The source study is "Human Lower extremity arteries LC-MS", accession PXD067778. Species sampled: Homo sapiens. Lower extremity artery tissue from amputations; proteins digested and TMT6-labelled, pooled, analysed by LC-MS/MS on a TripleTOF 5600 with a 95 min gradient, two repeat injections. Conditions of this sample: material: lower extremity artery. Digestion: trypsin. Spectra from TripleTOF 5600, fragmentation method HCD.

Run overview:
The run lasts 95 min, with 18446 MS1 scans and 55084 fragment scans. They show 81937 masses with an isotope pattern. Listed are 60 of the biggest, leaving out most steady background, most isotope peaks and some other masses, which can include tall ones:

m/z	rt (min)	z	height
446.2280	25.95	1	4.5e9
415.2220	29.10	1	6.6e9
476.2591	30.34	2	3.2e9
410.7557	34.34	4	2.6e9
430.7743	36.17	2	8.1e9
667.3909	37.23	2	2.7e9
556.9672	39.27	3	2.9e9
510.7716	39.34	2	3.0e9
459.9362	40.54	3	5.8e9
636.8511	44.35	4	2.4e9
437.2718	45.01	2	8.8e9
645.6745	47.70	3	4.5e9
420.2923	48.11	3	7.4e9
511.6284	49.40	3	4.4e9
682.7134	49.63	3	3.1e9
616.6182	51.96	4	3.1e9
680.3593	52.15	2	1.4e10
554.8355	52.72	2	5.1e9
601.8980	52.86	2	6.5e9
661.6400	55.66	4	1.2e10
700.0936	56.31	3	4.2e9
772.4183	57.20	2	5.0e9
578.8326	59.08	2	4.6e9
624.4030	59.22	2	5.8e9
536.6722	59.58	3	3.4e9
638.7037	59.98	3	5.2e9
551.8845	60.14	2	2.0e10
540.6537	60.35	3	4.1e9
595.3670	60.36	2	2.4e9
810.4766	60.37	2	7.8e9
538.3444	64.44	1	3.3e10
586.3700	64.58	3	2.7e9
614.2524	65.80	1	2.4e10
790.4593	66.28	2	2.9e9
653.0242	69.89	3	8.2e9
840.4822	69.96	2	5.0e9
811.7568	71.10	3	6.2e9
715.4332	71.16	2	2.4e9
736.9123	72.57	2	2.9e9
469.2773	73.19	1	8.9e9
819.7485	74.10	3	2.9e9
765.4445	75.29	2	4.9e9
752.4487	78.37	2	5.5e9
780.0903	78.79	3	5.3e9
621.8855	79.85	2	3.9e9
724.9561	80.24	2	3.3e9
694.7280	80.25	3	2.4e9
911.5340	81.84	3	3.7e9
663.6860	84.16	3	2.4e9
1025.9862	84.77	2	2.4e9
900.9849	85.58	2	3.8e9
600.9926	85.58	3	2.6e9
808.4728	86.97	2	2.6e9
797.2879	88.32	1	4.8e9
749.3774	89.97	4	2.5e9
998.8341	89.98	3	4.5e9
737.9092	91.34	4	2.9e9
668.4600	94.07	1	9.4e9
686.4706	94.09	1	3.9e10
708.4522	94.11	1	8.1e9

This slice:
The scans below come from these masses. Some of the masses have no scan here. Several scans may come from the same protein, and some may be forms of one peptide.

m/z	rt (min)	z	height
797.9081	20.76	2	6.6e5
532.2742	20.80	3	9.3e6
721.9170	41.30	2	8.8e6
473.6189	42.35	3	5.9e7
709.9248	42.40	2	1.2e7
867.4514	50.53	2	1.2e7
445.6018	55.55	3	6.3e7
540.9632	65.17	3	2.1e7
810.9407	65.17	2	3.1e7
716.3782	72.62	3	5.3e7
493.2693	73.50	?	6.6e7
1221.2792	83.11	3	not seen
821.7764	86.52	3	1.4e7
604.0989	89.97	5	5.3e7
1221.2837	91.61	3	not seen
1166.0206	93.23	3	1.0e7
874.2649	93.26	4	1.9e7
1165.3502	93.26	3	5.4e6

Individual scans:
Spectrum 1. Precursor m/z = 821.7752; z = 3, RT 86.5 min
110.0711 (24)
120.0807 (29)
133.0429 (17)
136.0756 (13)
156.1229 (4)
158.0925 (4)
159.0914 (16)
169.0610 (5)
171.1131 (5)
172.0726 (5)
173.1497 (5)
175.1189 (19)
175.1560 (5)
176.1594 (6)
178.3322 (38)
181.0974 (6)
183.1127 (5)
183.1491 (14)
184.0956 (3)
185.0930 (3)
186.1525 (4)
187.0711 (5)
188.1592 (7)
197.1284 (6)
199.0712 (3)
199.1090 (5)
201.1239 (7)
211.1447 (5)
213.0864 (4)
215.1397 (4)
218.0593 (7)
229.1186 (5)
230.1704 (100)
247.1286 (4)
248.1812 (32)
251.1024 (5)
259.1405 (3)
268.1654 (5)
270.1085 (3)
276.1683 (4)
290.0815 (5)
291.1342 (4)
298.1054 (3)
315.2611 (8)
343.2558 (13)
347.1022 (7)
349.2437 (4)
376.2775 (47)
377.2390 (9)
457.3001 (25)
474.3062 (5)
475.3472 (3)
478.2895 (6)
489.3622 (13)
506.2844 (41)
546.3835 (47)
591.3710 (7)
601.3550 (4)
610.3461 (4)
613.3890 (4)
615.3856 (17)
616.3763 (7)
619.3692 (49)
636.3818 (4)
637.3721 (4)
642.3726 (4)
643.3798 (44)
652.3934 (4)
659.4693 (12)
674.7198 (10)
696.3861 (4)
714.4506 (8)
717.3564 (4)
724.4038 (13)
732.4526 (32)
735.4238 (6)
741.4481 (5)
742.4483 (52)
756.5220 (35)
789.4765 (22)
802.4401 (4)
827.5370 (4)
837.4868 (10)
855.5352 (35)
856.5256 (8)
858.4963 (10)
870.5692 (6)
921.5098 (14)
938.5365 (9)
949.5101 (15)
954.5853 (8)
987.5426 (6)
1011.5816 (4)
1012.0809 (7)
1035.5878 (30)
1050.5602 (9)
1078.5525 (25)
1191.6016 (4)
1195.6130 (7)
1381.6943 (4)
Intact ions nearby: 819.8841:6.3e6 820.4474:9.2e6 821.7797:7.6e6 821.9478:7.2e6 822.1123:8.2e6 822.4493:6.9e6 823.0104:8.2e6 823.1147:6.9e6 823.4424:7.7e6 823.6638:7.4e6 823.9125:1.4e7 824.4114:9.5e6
Assigned peaks: 376.2775: y1 +K(tmt), 489.3622: y2 +L, 546.3835: y3 +G, 659.4693: y4 +L, 756.5220: y5 +P, 870.5692: y6 +N, 377.2390: b1 +(tmt)-F, 506.2844: b2 +E, 619.3692: b3 +L, 732.4526: b4 +L, 789.4765: b5 +G, 949.5101: b6 +C(cam), 1078.5525: b7 +E, 601.3550: b3-H2O, 349.2437: a1, 478.2895: a2, 591.3710: a3, 921.5098: a6, 1050.5602: a7, 268.1654: int(PLG), 347.1022: int(GC(cam)E), 120.0807: imm(F), 133.0429: imm(C(cam)), 230.1704: intact tag
Candidate: (tmt)-FELLGC(cam)ELNGC(cam)ANPLGLK(tmt)
Confidence: 99%
Alternative assignments: nothing close
Protein: Lactadherin (MFGE8, Q08431)
Likely interfering peptide: (tmt)-LNWVIVEGEC(cam)PTLSYVVTR, 3+, precursor 822.11. Ions: 175.1189: y1, 276.1683: y2, 457.3001: b2, 474.3062: y4, 637.3721: y5, 643.3798: b3, 724.4038: y6, 742.4483: b4, 837.4868: y7, 855.5352: b5, 938.5365: y8, 1035.5878: y9, 1195.6130: y10, 1381.6943: y12

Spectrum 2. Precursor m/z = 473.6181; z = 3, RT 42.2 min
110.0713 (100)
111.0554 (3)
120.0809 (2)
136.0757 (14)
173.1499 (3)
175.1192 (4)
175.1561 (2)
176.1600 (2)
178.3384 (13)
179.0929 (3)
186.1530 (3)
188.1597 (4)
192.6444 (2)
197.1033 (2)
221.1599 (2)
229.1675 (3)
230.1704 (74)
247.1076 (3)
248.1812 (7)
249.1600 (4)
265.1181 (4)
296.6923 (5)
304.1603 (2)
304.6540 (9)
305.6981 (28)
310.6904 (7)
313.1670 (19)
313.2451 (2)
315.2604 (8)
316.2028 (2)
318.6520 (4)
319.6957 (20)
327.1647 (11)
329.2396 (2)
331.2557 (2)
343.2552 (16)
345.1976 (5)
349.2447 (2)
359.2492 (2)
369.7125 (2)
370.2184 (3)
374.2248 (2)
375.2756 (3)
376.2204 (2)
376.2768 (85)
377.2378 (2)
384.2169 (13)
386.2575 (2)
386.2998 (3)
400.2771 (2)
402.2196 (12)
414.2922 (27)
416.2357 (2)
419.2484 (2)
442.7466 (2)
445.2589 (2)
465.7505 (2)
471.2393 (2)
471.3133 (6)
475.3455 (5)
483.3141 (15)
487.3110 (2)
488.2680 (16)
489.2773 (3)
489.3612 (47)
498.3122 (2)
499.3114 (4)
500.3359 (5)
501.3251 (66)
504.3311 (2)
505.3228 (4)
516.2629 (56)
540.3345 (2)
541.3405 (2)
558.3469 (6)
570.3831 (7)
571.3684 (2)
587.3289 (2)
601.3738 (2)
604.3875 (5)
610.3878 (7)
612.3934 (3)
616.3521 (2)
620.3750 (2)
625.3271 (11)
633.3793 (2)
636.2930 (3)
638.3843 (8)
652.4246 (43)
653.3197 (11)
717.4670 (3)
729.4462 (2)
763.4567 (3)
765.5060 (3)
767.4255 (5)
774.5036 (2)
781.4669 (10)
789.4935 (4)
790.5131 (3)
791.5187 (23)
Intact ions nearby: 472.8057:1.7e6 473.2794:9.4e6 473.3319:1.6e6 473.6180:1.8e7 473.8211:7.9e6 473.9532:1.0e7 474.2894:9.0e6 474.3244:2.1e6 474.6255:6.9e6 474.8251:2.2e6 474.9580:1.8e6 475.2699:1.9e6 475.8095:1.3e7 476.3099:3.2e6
Assigned peaks: 376.2768: y1 +K(tmt), 489.3612: y2 +L, 652.4246: y3 +Y, 781.4669: y4 +E, 343.2552: b1 +(tmt)-L, 414.2922: b2 +A, 501.3251: b3 +S, 638.3843: b4 +H, 319.6957: b4^2, 767.4255: b5 +E, 384.2169: b5^2, 465.7505: b6^2 +Y, 359.2492: y1-NH3, 763.4567: y4-H2O, 483.3141: b3-H2O, 620.3750: b4-H2O, 310.6904: b4-H2O^2, 315.2604: a1, 386.2998: a2, 610.3878: a4, 110.0713: imm(H), 136.0757: imm(Y), 230.1704: intact tag
Candidate: (tmt)-LASHEYLK(tmt)
Confidence: 99%
Alternative assignments: nothing close
Protein: Lactadherin (MFGE8, Q08431)

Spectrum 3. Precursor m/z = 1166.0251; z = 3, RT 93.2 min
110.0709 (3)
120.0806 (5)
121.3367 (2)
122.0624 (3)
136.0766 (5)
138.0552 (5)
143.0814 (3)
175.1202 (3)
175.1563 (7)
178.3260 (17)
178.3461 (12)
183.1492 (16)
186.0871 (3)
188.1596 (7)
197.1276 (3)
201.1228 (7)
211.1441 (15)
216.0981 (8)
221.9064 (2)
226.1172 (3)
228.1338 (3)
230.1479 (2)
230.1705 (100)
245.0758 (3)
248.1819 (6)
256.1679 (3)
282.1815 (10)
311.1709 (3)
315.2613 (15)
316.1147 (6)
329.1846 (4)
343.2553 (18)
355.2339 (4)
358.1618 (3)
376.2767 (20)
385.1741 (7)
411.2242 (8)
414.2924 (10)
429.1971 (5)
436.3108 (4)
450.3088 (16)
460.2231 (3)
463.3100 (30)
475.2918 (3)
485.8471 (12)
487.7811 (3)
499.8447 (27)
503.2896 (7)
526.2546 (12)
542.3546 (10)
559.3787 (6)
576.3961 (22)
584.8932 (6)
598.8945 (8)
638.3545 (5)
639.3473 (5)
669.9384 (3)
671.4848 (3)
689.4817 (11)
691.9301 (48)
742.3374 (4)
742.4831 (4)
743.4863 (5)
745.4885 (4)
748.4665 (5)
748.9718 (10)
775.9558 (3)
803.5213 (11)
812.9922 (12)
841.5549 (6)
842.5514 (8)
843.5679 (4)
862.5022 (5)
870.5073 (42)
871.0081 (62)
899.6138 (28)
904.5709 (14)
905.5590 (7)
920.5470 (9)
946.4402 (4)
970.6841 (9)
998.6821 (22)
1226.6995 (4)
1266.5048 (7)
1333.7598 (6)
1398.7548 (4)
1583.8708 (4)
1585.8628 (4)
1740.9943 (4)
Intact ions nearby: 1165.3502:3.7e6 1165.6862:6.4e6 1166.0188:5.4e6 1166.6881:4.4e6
Assigned peaks: 376.2767: y1 +K(tmt), 463.3100: y2 +S, 576.3961: y3 +L, 689.4817: y4 +I, 803.5213: y5 +N, 904.5709: y6 +T, 343.2553: b1 +(tmt)-L, 414.2924: b2 +A, 542.3546: b3 +Q, 899.6138: b4 +K(tmt), 450.3088: b4^2, 998.6821: b5 +V, 499.8447: b5^2, 598.8945: b7^2 +PT, 691.9301: b9^2 +AD, 748.4665: b10^2 +L, 812.9922: b11^2 +E, 870.5073: b12^2 +D, 315.2613: a1, 970.6841: a5, 183.1492: int(LP-CO), 197.1276: int(VP), 201.1228: int(LS), 211.1441: int(LP), 216.0981: int(TN), 228.1338: int(NI), 245.0758: int(ED), 282.1815: int(PLA), 311.1709: int(ITN-H2O), 316.1147: int(AED), 329.1846: int(ITN), 358.1618: int(DLE), 385.1741: int(PTAD), 411.2242: int(PLAE), 429.1971: int(ADLE), 526.2546: int(PLAED), 230.1705: intact tag, 748.9718: b10^2 M+1, 871.0081: b12^2 M+1
Candidate: (tmt)-LAQK(tmt)VPTADLEDVLPLAEDITNILSK(tmt) via the M+2 peak
Confidence: 98%
Alternative assignments: nothing close
Protein: Vitamin D-binding protein (GC, P02774)

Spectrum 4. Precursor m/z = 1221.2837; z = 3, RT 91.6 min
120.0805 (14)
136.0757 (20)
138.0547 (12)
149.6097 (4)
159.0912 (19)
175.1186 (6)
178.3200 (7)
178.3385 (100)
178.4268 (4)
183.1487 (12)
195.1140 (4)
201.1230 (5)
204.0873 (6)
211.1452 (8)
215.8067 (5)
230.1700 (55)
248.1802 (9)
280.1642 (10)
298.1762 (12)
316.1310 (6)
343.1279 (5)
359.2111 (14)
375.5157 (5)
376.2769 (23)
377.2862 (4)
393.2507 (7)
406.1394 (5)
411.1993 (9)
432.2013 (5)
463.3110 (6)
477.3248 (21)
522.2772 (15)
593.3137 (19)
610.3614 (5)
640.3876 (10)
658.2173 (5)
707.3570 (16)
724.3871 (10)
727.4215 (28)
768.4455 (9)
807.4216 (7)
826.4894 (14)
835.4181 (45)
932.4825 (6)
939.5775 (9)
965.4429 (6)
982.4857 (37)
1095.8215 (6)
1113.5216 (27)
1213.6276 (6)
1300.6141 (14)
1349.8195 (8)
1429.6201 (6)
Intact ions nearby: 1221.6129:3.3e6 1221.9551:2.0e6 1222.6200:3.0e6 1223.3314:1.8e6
Assigned peaks: 376.2769: y1 +K(tmt), 477.3248: y2 +T, 640.3876: y3 +Y, 727.4215: y4 +S, 826.4894: y5 +V, 939.5775: y6 +L, 1349.8195: y10, 359.2111: b1 +(tmt)-E, 522.2772: b2 +Y, 593.3137: b3 +A, 707.3570: b4 +N, 835.4181: b5 +Q, 982.4857: b6 +F, 1113.5216: b7 +M, 807.4216: a5, 183.1487: int(PL-CO), 201.1230: int(LS), 211.1452: int(PL), 280.1642: int(PLS-H2O), 298.1762: int(PLS), 316.1310: int(WE), 120.0805: imm(F), 136.0757: imm(Y), 159.0912: imm(W), 230.1700: intact tag
Candidate: (tmt)-EYANQFMWEYSTNYGQAPLSLLVSYTK(tmt)
Confidence: 99%
Alternative assignments: nothing close
Protein: Vitamin D-binding protein (GC, P02774)

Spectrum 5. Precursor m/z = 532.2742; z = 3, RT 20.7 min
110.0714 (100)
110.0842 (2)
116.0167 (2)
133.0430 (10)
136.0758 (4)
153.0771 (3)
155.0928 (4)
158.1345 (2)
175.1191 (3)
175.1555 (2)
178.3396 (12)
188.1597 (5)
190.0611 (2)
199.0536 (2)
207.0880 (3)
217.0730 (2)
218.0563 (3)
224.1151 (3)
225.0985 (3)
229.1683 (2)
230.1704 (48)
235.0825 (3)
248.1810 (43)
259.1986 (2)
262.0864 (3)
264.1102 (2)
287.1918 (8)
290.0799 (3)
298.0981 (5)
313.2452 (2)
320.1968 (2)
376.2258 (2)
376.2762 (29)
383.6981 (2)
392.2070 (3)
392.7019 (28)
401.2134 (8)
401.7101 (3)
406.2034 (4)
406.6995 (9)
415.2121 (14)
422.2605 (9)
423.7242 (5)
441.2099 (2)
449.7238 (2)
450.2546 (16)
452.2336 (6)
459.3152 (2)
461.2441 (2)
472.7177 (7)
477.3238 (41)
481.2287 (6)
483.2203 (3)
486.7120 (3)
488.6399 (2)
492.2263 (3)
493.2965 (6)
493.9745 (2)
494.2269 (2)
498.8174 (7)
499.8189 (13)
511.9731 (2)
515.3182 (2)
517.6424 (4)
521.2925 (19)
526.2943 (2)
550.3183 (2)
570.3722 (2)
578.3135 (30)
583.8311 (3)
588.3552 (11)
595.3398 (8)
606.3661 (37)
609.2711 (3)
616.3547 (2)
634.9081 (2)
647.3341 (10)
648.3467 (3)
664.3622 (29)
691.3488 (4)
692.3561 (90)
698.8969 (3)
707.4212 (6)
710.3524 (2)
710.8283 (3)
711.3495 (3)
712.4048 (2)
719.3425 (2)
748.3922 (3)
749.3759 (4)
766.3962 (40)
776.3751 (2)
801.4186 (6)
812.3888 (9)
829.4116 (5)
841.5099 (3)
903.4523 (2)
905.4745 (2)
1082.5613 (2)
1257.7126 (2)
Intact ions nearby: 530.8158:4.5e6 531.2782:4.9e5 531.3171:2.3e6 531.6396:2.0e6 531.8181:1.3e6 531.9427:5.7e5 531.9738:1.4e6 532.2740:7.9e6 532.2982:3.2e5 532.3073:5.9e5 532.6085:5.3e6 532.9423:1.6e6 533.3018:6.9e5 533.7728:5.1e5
Assigned peaks: 376.2762: y1 +K(tmt), 477.3238: y2 +T, 606.3661: y3 +E, 766.3962: y4 +C(cam), 383.6981: y4^2, 903.4523: y5 +H, 452.2336: y5^2, 287.1918: b1 +(tmt)-G, 450.2546: b2 +Y, 521.2925: b3 +A, 578.3135: b4 +G, 692.3561: b5 +N, 829.4116: b6 +H, 415.2121: b6^2, 459.3152: y2-H2O, 588.3552: y3-H2O, 748.3922: y4-H2O, 749.3759: y4-NH3, 812.3888: b6-NH3, 406.2034: b6-H2O^2, 406.6995: b6-NH3^2, 486.7120: b7-NH3^2, 259.1986: a1, 422.2605: a2, 493.2965: a3, 550.3183: a4, 664.3622: a5, 801.4186: a6, 262.0864: int(C(cam)E-CO), 290.0799: int(C(cam)E), 298.0981: int(HC(cam)), 110.0714: imm(H), 133.0430: imm(C(cam)), 136.0758: imm(Y), 230.1704: intact tag
Candidate: (tmt)-GYAGNHC(cam)ETK(tmt)
Confidence: 99%
Alternative assignments: nothing close
Protein: Lactadherin (MFGE8, Q08431)

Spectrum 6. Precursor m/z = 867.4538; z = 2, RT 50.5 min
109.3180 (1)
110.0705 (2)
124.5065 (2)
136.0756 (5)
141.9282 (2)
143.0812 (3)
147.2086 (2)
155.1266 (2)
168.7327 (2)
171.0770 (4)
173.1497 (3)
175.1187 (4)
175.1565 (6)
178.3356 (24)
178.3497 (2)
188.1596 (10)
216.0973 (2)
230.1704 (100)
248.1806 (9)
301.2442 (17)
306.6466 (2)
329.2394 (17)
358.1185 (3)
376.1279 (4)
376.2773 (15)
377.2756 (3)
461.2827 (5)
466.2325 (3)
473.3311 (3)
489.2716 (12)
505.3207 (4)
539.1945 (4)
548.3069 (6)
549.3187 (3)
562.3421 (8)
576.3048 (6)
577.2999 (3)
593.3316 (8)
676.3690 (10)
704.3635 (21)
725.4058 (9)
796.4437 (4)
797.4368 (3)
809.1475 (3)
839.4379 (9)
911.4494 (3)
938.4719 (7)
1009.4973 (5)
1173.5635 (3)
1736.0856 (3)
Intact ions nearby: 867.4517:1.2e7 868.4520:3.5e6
Assigned peaks: 376.2773: y1 +K(tmt), 505.3207: y2 +E, 562.3421: y3 +G, 725.4058: y4 +Y, 796.4437: y5 +A, 329.2394: b1 +(tmt)-V, 489.2716: b2 +C(cam), 576.3048: b3 +S, 704.3635: b4 +Q, 938.4719: b6 +YA, 1009.4973: b7 +A, 301.2442: a1, 548.3069: a3, 676.3690: a4, 358.1185: int(C(cam)SQ-H2O), 376.1279: int(C(cam)SQ), 539.1945: int(C(cam)SQY), 136.0756: imm(Y), 230.1704: intact tag
Candidate: (tmt)-VC(cam)SQYAAYGEK(tmt)
Confidence: 99%
Alternative assignments: nothing close
Protein: Vitamin D-binding protein (GC, P02774)

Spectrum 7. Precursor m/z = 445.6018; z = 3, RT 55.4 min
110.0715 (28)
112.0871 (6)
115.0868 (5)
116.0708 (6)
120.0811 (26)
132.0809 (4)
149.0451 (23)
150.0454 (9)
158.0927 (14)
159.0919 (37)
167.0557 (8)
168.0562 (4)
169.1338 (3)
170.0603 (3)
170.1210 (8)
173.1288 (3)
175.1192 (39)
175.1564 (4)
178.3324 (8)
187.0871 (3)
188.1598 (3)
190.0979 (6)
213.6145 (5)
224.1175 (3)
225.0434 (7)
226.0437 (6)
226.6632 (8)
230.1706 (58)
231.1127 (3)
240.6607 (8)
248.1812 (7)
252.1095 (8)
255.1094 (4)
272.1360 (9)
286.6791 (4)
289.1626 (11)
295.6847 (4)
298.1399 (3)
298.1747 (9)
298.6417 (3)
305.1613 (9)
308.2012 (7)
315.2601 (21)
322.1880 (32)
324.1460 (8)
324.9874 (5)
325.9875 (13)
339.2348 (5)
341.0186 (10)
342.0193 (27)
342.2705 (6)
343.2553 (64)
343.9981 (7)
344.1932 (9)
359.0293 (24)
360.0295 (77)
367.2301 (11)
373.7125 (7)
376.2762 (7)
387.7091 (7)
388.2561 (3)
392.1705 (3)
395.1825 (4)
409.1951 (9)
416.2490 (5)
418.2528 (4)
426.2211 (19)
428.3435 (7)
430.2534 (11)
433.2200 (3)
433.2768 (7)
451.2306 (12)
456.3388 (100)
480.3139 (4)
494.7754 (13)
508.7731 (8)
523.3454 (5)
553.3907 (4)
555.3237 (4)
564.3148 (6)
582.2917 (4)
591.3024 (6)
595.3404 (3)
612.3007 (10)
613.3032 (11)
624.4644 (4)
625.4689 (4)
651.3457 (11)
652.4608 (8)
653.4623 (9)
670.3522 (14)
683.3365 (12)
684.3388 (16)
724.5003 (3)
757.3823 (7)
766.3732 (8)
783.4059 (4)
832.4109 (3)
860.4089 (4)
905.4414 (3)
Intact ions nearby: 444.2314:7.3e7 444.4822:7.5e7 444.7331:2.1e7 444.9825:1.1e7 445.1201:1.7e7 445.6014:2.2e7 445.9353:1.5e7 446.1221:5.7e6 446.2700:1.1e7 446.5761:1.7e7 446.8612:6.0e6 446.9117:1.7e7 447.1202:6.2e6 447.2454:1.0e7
Assigned peaks: 175.1192: y1 +R, 289.1626: y2 +N, 426.2211: y3 +H, 213.6145: y3^2, 612.3007: y4 +W, 683.3365: y5 +A, 343.2553: b1 +(tmt)-I, 456.3388: b2 +L, 553.3907: b3 +P, 652.4608: b4 +V, 158.0927: y1-NH3, 272.1360: y2-NH3, 409.1951: y3-NH3, 298.1399: y4-NH3^2, 315.2601: a1, 428.3435: a2, 624.4644: a4, 395.1825: int(AWH), 591.3024: int(PVAWH), 110.0715: imm(H), 112.0871: imm(R-NH3), 159.0919: imm(W), 230.1706: intact tag
Candidate: (tmt)-ILPVAWHNR
Confidence: 99%
Alternative assignments: nothing close
Protein: Lactadherin (MFGE8, Q08431)
Likely interfering peptide: (tmt)-WRDSLEFR, 3+, precursor 446.58. Ions: 322.1880: y2, 451.2306: y3, 564.3148: y4, 651.3457: y5, 766.3732: y6

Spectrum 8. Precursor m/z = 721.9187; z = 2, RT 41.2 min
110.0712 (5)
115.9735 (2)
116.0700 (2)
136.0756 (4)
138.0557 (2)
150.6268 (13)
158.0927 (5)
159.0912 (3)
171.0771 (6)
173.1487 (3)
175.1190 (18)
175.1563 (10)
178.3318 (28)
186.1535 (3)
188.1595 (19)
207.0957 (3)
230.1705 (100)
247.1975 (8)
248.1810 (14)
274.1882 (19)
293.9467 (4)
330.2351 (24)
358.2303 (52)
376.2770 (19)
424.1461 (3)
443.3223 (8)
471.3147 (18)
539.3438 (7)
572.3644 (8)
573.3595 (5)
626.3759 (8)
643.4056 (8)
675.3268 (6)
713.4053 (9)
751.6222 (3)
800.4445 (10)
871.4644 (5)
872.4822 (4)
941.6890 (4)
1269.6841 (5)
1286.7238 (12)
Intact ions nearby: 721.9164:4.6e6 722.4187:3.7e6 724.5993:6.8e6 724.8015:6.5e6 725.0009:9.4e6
Assigned peaks: 376.2770: y1 +K(tmt), 539.3438: y2 +Y, 626.3759: y3 +S, 713.4053: y4 +S, 800.4445: y5 +S, 871.4644: y6 +A, 358.2303: b1 +(tmt)-Q, 471.3147: b2 +I, 572.3644: b3 +T, 643.4056: b4 +A, 330.2351: a1, 443.3223: a2, 136.0756: imm(Y), 230.1705: intact tag
Candidate: (tmt)-QITASSSYK(tmt)
Confidence: 99%
Alternative assignments: nothing close
Protein: Lactadherin (MFGE8, Q08431)

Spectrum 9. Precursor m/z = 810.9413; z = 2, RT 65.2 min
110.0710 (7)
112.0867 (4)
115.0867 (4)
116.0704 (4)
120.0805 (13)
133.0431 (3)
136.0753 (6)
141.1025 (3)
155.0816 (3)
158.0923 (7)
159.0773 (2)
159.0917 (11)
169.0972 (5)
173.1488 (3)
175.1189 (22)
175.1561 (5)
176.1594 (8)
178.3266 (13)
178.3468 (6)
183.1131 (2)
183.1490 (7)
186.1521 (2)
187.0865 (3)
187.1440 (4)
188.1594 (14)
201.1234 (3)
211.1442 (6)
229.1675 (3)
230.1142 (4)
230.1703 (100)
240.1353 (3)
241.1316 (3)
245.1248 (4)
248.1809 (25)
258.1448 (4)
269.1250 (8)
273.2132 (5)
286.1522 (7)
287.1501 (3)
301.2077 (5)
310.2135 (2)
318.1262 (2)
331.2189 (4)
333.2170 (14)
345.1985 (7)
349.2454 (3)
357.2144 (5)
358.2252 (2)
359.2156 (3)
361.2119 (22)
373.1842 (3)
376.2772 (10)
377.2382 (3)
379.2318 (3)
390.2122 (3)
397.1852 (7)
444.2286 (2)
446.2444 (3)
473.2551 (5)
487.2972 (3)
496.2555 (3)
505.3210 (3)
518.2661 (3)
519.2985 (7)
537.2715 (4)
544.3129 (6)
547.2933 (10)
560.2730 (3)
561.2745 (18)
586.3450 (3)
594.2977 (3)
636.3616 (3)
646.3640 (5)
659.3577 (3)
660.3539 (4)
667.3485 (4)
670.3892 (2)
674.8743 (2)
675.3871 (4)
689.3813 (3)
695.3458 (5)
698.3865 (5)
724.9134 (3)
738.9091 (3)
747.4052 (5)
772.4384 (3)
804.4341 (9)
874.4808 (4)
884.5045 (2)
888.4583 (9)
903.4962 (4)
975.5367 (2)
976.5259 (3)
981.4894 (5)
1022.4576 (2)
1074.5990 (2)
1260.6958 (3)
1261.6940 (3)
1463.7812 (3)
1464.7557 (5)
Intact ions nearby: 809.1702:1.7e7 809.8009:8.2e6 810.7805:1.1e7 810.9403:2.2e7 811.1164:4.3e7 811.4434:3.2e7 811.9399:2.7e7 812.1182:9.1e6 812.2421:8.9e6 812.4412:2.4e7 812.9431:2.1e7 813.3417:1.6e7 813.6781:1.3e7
Assigned peaks: 175.1189: y1 +R, 390.2122: y4 +GAS, 518.2661: y5 +Q, 874.4808: y9, 975.5367: y10 +T, 1074.5990: y11 +V, 1260.6958: y12 +W, 361.2119: b1 +(tmt)-M, 547.2933: b2 +W, 646.3640: b3 +V, 747.4052: b4 +T, 804.4341: b5 +G, 903.4962: b6 +V, 158.0923: y1-NH3, 245.1248: y2-NH3, 373.1842: y4-NH3, 333.2170: a1, 519.2985: a2, 240.1353: int(VTG-H2O), 258.1448: int(VTG), 357.2144: int(VTGV), 444.2286: int(WVTG), 112.0867: imm(R-NH3), 159.0917: imm(W), 230.1703: intact tag, 1261.6940: y12 M+1
Candidate: (tmt)-MWVTGVVTQGASR
Confidence: 99%
Alternative assignments: nothing close
Protein: Lactadherin (MFGE8, Q08431)

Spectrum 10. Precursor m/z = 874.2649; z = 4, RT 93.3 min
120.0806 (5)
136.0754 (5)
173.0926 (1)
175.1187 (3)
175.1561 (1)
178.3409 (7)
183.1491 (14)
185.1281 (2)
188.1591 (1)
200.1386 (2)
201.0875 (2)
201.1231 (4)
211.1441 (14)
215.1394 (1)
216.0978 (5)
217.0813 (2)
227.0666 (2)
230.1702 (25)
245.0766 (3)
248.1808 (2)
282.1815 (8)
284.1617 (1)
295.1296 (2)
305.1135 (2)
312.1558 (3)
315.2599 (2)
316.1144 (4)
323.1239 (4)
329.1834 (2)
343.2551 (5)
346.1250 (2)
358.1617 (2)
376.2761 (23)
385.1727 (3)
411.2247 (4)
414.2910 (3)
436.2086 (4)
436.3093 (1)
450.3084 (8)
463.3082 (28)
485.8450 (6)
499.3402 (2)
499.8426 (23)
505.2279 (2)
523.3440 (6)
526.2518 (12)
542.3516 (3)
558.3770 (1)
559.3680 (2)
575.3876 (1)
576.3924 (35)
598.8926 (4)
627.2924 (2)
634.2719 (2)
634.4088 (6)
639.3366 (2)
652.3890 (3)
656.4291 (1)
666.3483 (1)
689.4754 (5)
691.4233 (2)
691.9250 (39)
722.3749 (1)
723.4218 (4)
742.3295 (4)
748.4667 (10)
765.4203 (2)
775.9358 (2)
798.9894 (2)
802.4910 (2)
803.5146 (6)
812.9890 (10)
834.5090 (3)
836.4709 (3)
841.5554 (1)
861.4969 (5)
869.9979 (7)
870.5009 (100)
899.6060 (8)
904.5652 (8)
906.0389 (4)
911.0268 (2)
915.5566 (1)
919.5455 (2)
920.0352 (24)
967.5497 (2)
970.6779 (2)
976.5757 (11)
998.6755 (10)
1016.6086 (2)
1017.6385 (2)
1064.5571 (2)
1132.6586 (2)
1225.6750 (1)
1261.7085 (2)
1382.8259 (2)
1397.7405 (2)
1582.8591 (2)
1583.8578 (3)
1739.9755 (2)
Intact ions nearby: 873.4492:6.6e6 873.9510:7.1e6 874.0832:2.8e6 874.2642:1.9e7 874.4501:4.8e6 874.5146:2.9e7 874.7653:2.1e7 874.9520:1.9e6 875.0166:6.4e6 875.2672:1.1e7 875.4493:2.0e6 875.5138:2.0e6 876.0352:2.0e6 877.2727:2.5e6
Assigned peaks: 376.2761: y1 +K(tmt), 463.3082: y2 +S, 576.3924: y3 +L, 689.4754: y4 +I, 803.5146: y5 +N, 904.5652: y6 +T, 1017.6385: y7 +I, 1261.7085: y9 +ED, 723.4218: y11^2 +LA, 343.2551: b1 +(tmt)-L, 414.2910: b2 +A, 542.3516: b3 +Q, 899.6060: b4 +K(tmt), 450.3084: b4^2, 998.6755: b5 +V, 499.8426: b5^2, 598.8926: b7^2 +PT, 634.4088: b8^2 +A, 1382.8259: b9 +D, 691.9250: b9^2, 748.4667: b10^2 +L, 812.9890: b11^2 +E, 1739.9755: b12 +D, 870.5009: b12^2, 920.0352: b13^2 +V, 976.5757: b14^2 +L, 558.3770: y3-H2O, 559.3680: y3-NH3, 861.4969: b12-H2O^2, 911.0268: b13-H2O^2, 315.2599: a1, 970.6779: a5, 869.9979: precursor-NH3^4, 173.0926: int(TA), 183.1491: int(LP-CO), 185.1281: int(LA), 201.0875: int(AE), 201.1231: int(LS), 211.1441: int(LP), 215.1394: int(IT), 216.0978: int(TN), 217.0813: int(ED-CO), 227.0666: int(ED-H2O), 245.0766: int(ED), 282.1815: int(PLA), 316.1144: int(AED), 329.1834: int(ITN), 358.1617: int(DLE), 385.1727: int(PTAD), 411.2247: int(PLAE), 526.2518: int(PLAED), 639.3366: int(PLAEDI), 656.4291: int(AQK(tmt)V), 230.1702: intact tag
Candidate: (tmt)-LAQK(tmt)VPTADLEDVLPLAEDITNILSK(tmt)
Confidence: 99%
Alternative assignments: nothing close
Protein: Vitamin D-binding protein (GC, P02774)

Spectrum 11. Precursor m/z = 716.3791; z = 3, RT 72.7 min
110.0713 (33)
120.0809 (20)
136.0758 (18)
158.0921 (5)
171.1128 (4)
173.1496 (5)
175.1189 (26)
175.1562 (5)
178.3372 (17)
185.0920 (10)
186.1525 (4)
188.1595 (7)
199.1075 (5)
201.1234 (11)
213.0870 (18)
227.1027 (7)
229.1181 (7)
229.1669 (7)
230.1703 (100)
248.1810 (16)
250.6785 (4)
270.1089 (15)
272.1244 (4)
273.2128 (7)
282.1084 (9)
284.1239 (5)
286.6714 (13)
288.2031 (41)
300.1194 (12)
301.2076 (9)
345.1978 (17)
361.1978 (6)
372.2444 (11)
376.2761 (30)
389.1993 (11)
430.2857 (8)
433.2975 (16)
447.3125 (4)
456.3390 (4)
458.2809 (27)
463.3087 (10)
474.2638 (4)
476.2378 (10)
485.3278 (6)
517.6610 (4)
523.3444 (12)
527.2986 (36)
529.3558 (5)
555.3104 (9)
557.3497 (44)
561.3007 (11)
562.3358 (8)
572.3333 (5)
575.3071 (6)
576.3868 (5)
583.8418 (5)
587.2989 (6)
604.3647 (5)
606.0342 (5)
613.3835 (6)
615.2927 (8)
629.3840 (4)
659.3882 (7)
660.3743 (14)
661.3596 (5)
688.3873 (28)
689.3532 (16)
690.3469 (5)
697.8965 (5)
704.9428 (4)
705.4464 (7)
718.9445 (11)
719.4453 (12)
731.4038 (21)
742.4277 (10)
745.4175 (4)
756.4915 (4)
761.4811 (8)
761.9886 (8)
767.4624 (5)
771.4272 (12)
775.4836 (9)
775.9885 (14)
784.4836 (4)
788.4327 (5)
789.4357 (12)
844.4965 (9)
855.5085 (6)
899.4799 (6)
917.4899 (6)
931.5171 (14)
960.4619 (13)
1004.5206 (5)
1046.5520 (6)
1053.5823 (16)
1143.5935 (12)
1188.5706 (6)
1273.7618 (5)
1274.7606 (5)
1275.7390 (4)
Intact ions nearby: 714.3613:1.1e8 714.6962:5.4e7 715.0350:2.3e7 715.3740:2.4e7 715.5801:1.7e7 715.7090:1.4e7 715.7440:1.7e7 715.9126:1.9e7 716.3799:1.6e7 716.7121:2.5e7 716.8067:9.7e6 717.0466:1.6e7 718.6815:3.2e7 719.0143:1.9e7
Assigned peaks: 175.1189: y1 +R, 474.2638: y4 +LGE, 561.3007: y5 +S, 660.3743: y6 +V, 731.4038: y7 +A, 844.4965: y8 +L, 931.5171: y9 +S, 1046.5520: y10 +D, 1143.5935: y11 +P, 345.1978: b1 +(tmt)-D, 458.2809: b2 +I, 557.3497: b3 +V, 688.3873: b4 +M, 789.4357: b5 +T, 917.4899: b6 +Q, 1004.5206: b7 +S, 158.0921: y1-NH3, 771.4272: b5-H2O, 899.4799: b6-H2O, 430.2857: a2, 529.3558: a3, 282.1084: int(SPD-H2O), 300.1194: int(SPD), 230.1703: intact tag
Candidate: (tmt)-DIVMTQSPDSLAVSLGER
Confidence: 99%
Alternative assignments: nothing close
Protein: Immunoglobulin kappa variable 4-1 (IGKV4-1, P06312)

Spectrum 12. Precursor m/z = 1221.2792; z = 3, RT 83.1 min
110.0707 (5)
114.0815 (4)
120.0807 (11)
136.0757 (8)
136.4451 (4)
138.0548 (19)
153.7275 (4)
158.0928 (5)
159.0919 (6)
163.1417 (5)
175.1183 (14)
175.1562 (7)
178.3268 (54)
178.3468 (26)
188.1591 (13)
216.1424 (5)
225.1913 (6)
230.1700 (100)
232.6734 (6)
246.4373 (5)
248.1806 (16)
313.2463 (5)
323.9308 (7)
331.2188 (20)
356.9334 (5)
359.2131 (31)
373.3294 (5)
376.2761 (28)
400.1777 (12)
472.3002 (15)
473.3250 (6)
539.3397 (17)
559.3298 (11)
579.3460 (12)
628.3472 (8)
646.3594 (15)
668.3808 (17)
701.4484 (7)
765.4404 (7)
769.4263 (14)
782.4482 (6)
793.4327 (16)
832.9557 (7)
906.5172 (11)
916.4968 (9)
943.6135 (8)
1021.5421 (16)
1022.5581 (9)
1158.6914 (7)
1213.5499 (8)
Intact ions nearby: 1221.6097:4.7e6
Assigned peaks: 376.2761: y1 +K(tmt), 539.3397: y2 +Y, 668.3808: y3 +E, 769.4263: y4 +T, 916.4968: y5 +F, 359.2131: b1 +(tmt)-E, 472.3002: b2 +L, 559.3298: b3 +S, 646.3594: b4 +S, 793.4327: b5 +F, 906.5172: b6 +I, 1021.5421: b7 +D, 782.4482: b10^2 +K(tmt)GQ, 628.3472: b4-H2O, 331.2188: a1, 765.4404: a5, 120.0807: imm(F), 136.0757: imm(Y), 230.1700: intact tag
Candidate: (tmt)-ELSSFIDK(tmt)GQELC(cam)ADYSENTFTEYK(tmt)
Confidence: 99%
Alternative assignments: nothing close
Protein: Vitamin D-binding protein (GC, P02774)

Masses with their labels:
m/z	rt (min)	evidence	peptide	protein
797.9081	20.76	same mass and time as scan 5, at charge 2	(tmt)-GYAGNHC(cam)ETK(tmt)	MFGE8
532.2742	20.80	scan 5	(tmt)-GYAGNHC(cam)ETK(tmt)	MFGE8
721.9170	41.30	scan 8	(tmt)-QITASSSYK(tmt)	MFGE8
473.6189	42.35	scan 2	(tmt)-LASHEYLK(tmt)	MFGE8
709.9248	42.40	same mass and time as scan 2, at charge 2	(tmt)-LASHEYLK(tmt)	MFGE8
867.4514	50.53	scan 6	(tmt)-VC(cam)SQYAAYGEK(tmt)	GC
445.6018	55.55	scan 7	(tmt)-ILPVAWHNR	MFGE8
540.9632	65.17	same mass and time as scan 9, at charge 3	(tmt)-MWVTGVVTQGASR	MFGE8
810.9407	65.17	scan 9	(tmt)-MWVTGVVTQGASR	MFGE8
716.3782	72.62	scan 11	(tmt)-DIVMTQSPDSLAVSLGER	IGKV4-1
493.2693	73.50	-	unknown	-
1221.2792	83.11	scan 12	(tmt)-ELSSFIDK(tmt)GQELC(cam)ADYSENTFTEYK(tmt)	GC
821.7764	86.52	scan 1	(tmt)-FELLGC(cam)ELNGC(cam)ANPLGLK(tmt)	MFGE8
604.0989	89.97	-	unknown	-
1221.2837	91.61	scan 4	(tmt)-EYANQFMWEYSTNYGQAPLSLLVSYTK(tmt)	GC
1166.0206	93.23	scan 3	(tmt)-LAQK(tmt)VPTADLEDVLPLAEDITNILSK(tmt) via the M+2 peak	GC
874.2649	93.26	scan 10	(tmt)-LAQK(tmt)VPTADLEDVLPLAEDITNILSK(tmt)	GC
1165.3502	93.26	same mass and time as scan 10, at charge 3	(tmt)-LAQK(tmt)VPTADLEDVLPLAEDITNILSK(tmt)	GC

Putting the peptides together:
- Scans 1, 2, 5, 7, 8 and 9: 6 peptides of Lactadherin (MFGE8, Q08431). These scans cover residues 60-69, 136-156, 220-237, 245-253 and 369-377 of its 387 residues.
- Scans 3, 4, 6, 10 and 12: 4 peptides of Vitamin D-binding protein (GC, P02774). These scans cover residues 154-180, 219-229, 239-264 and 395-419 of its 474 residues.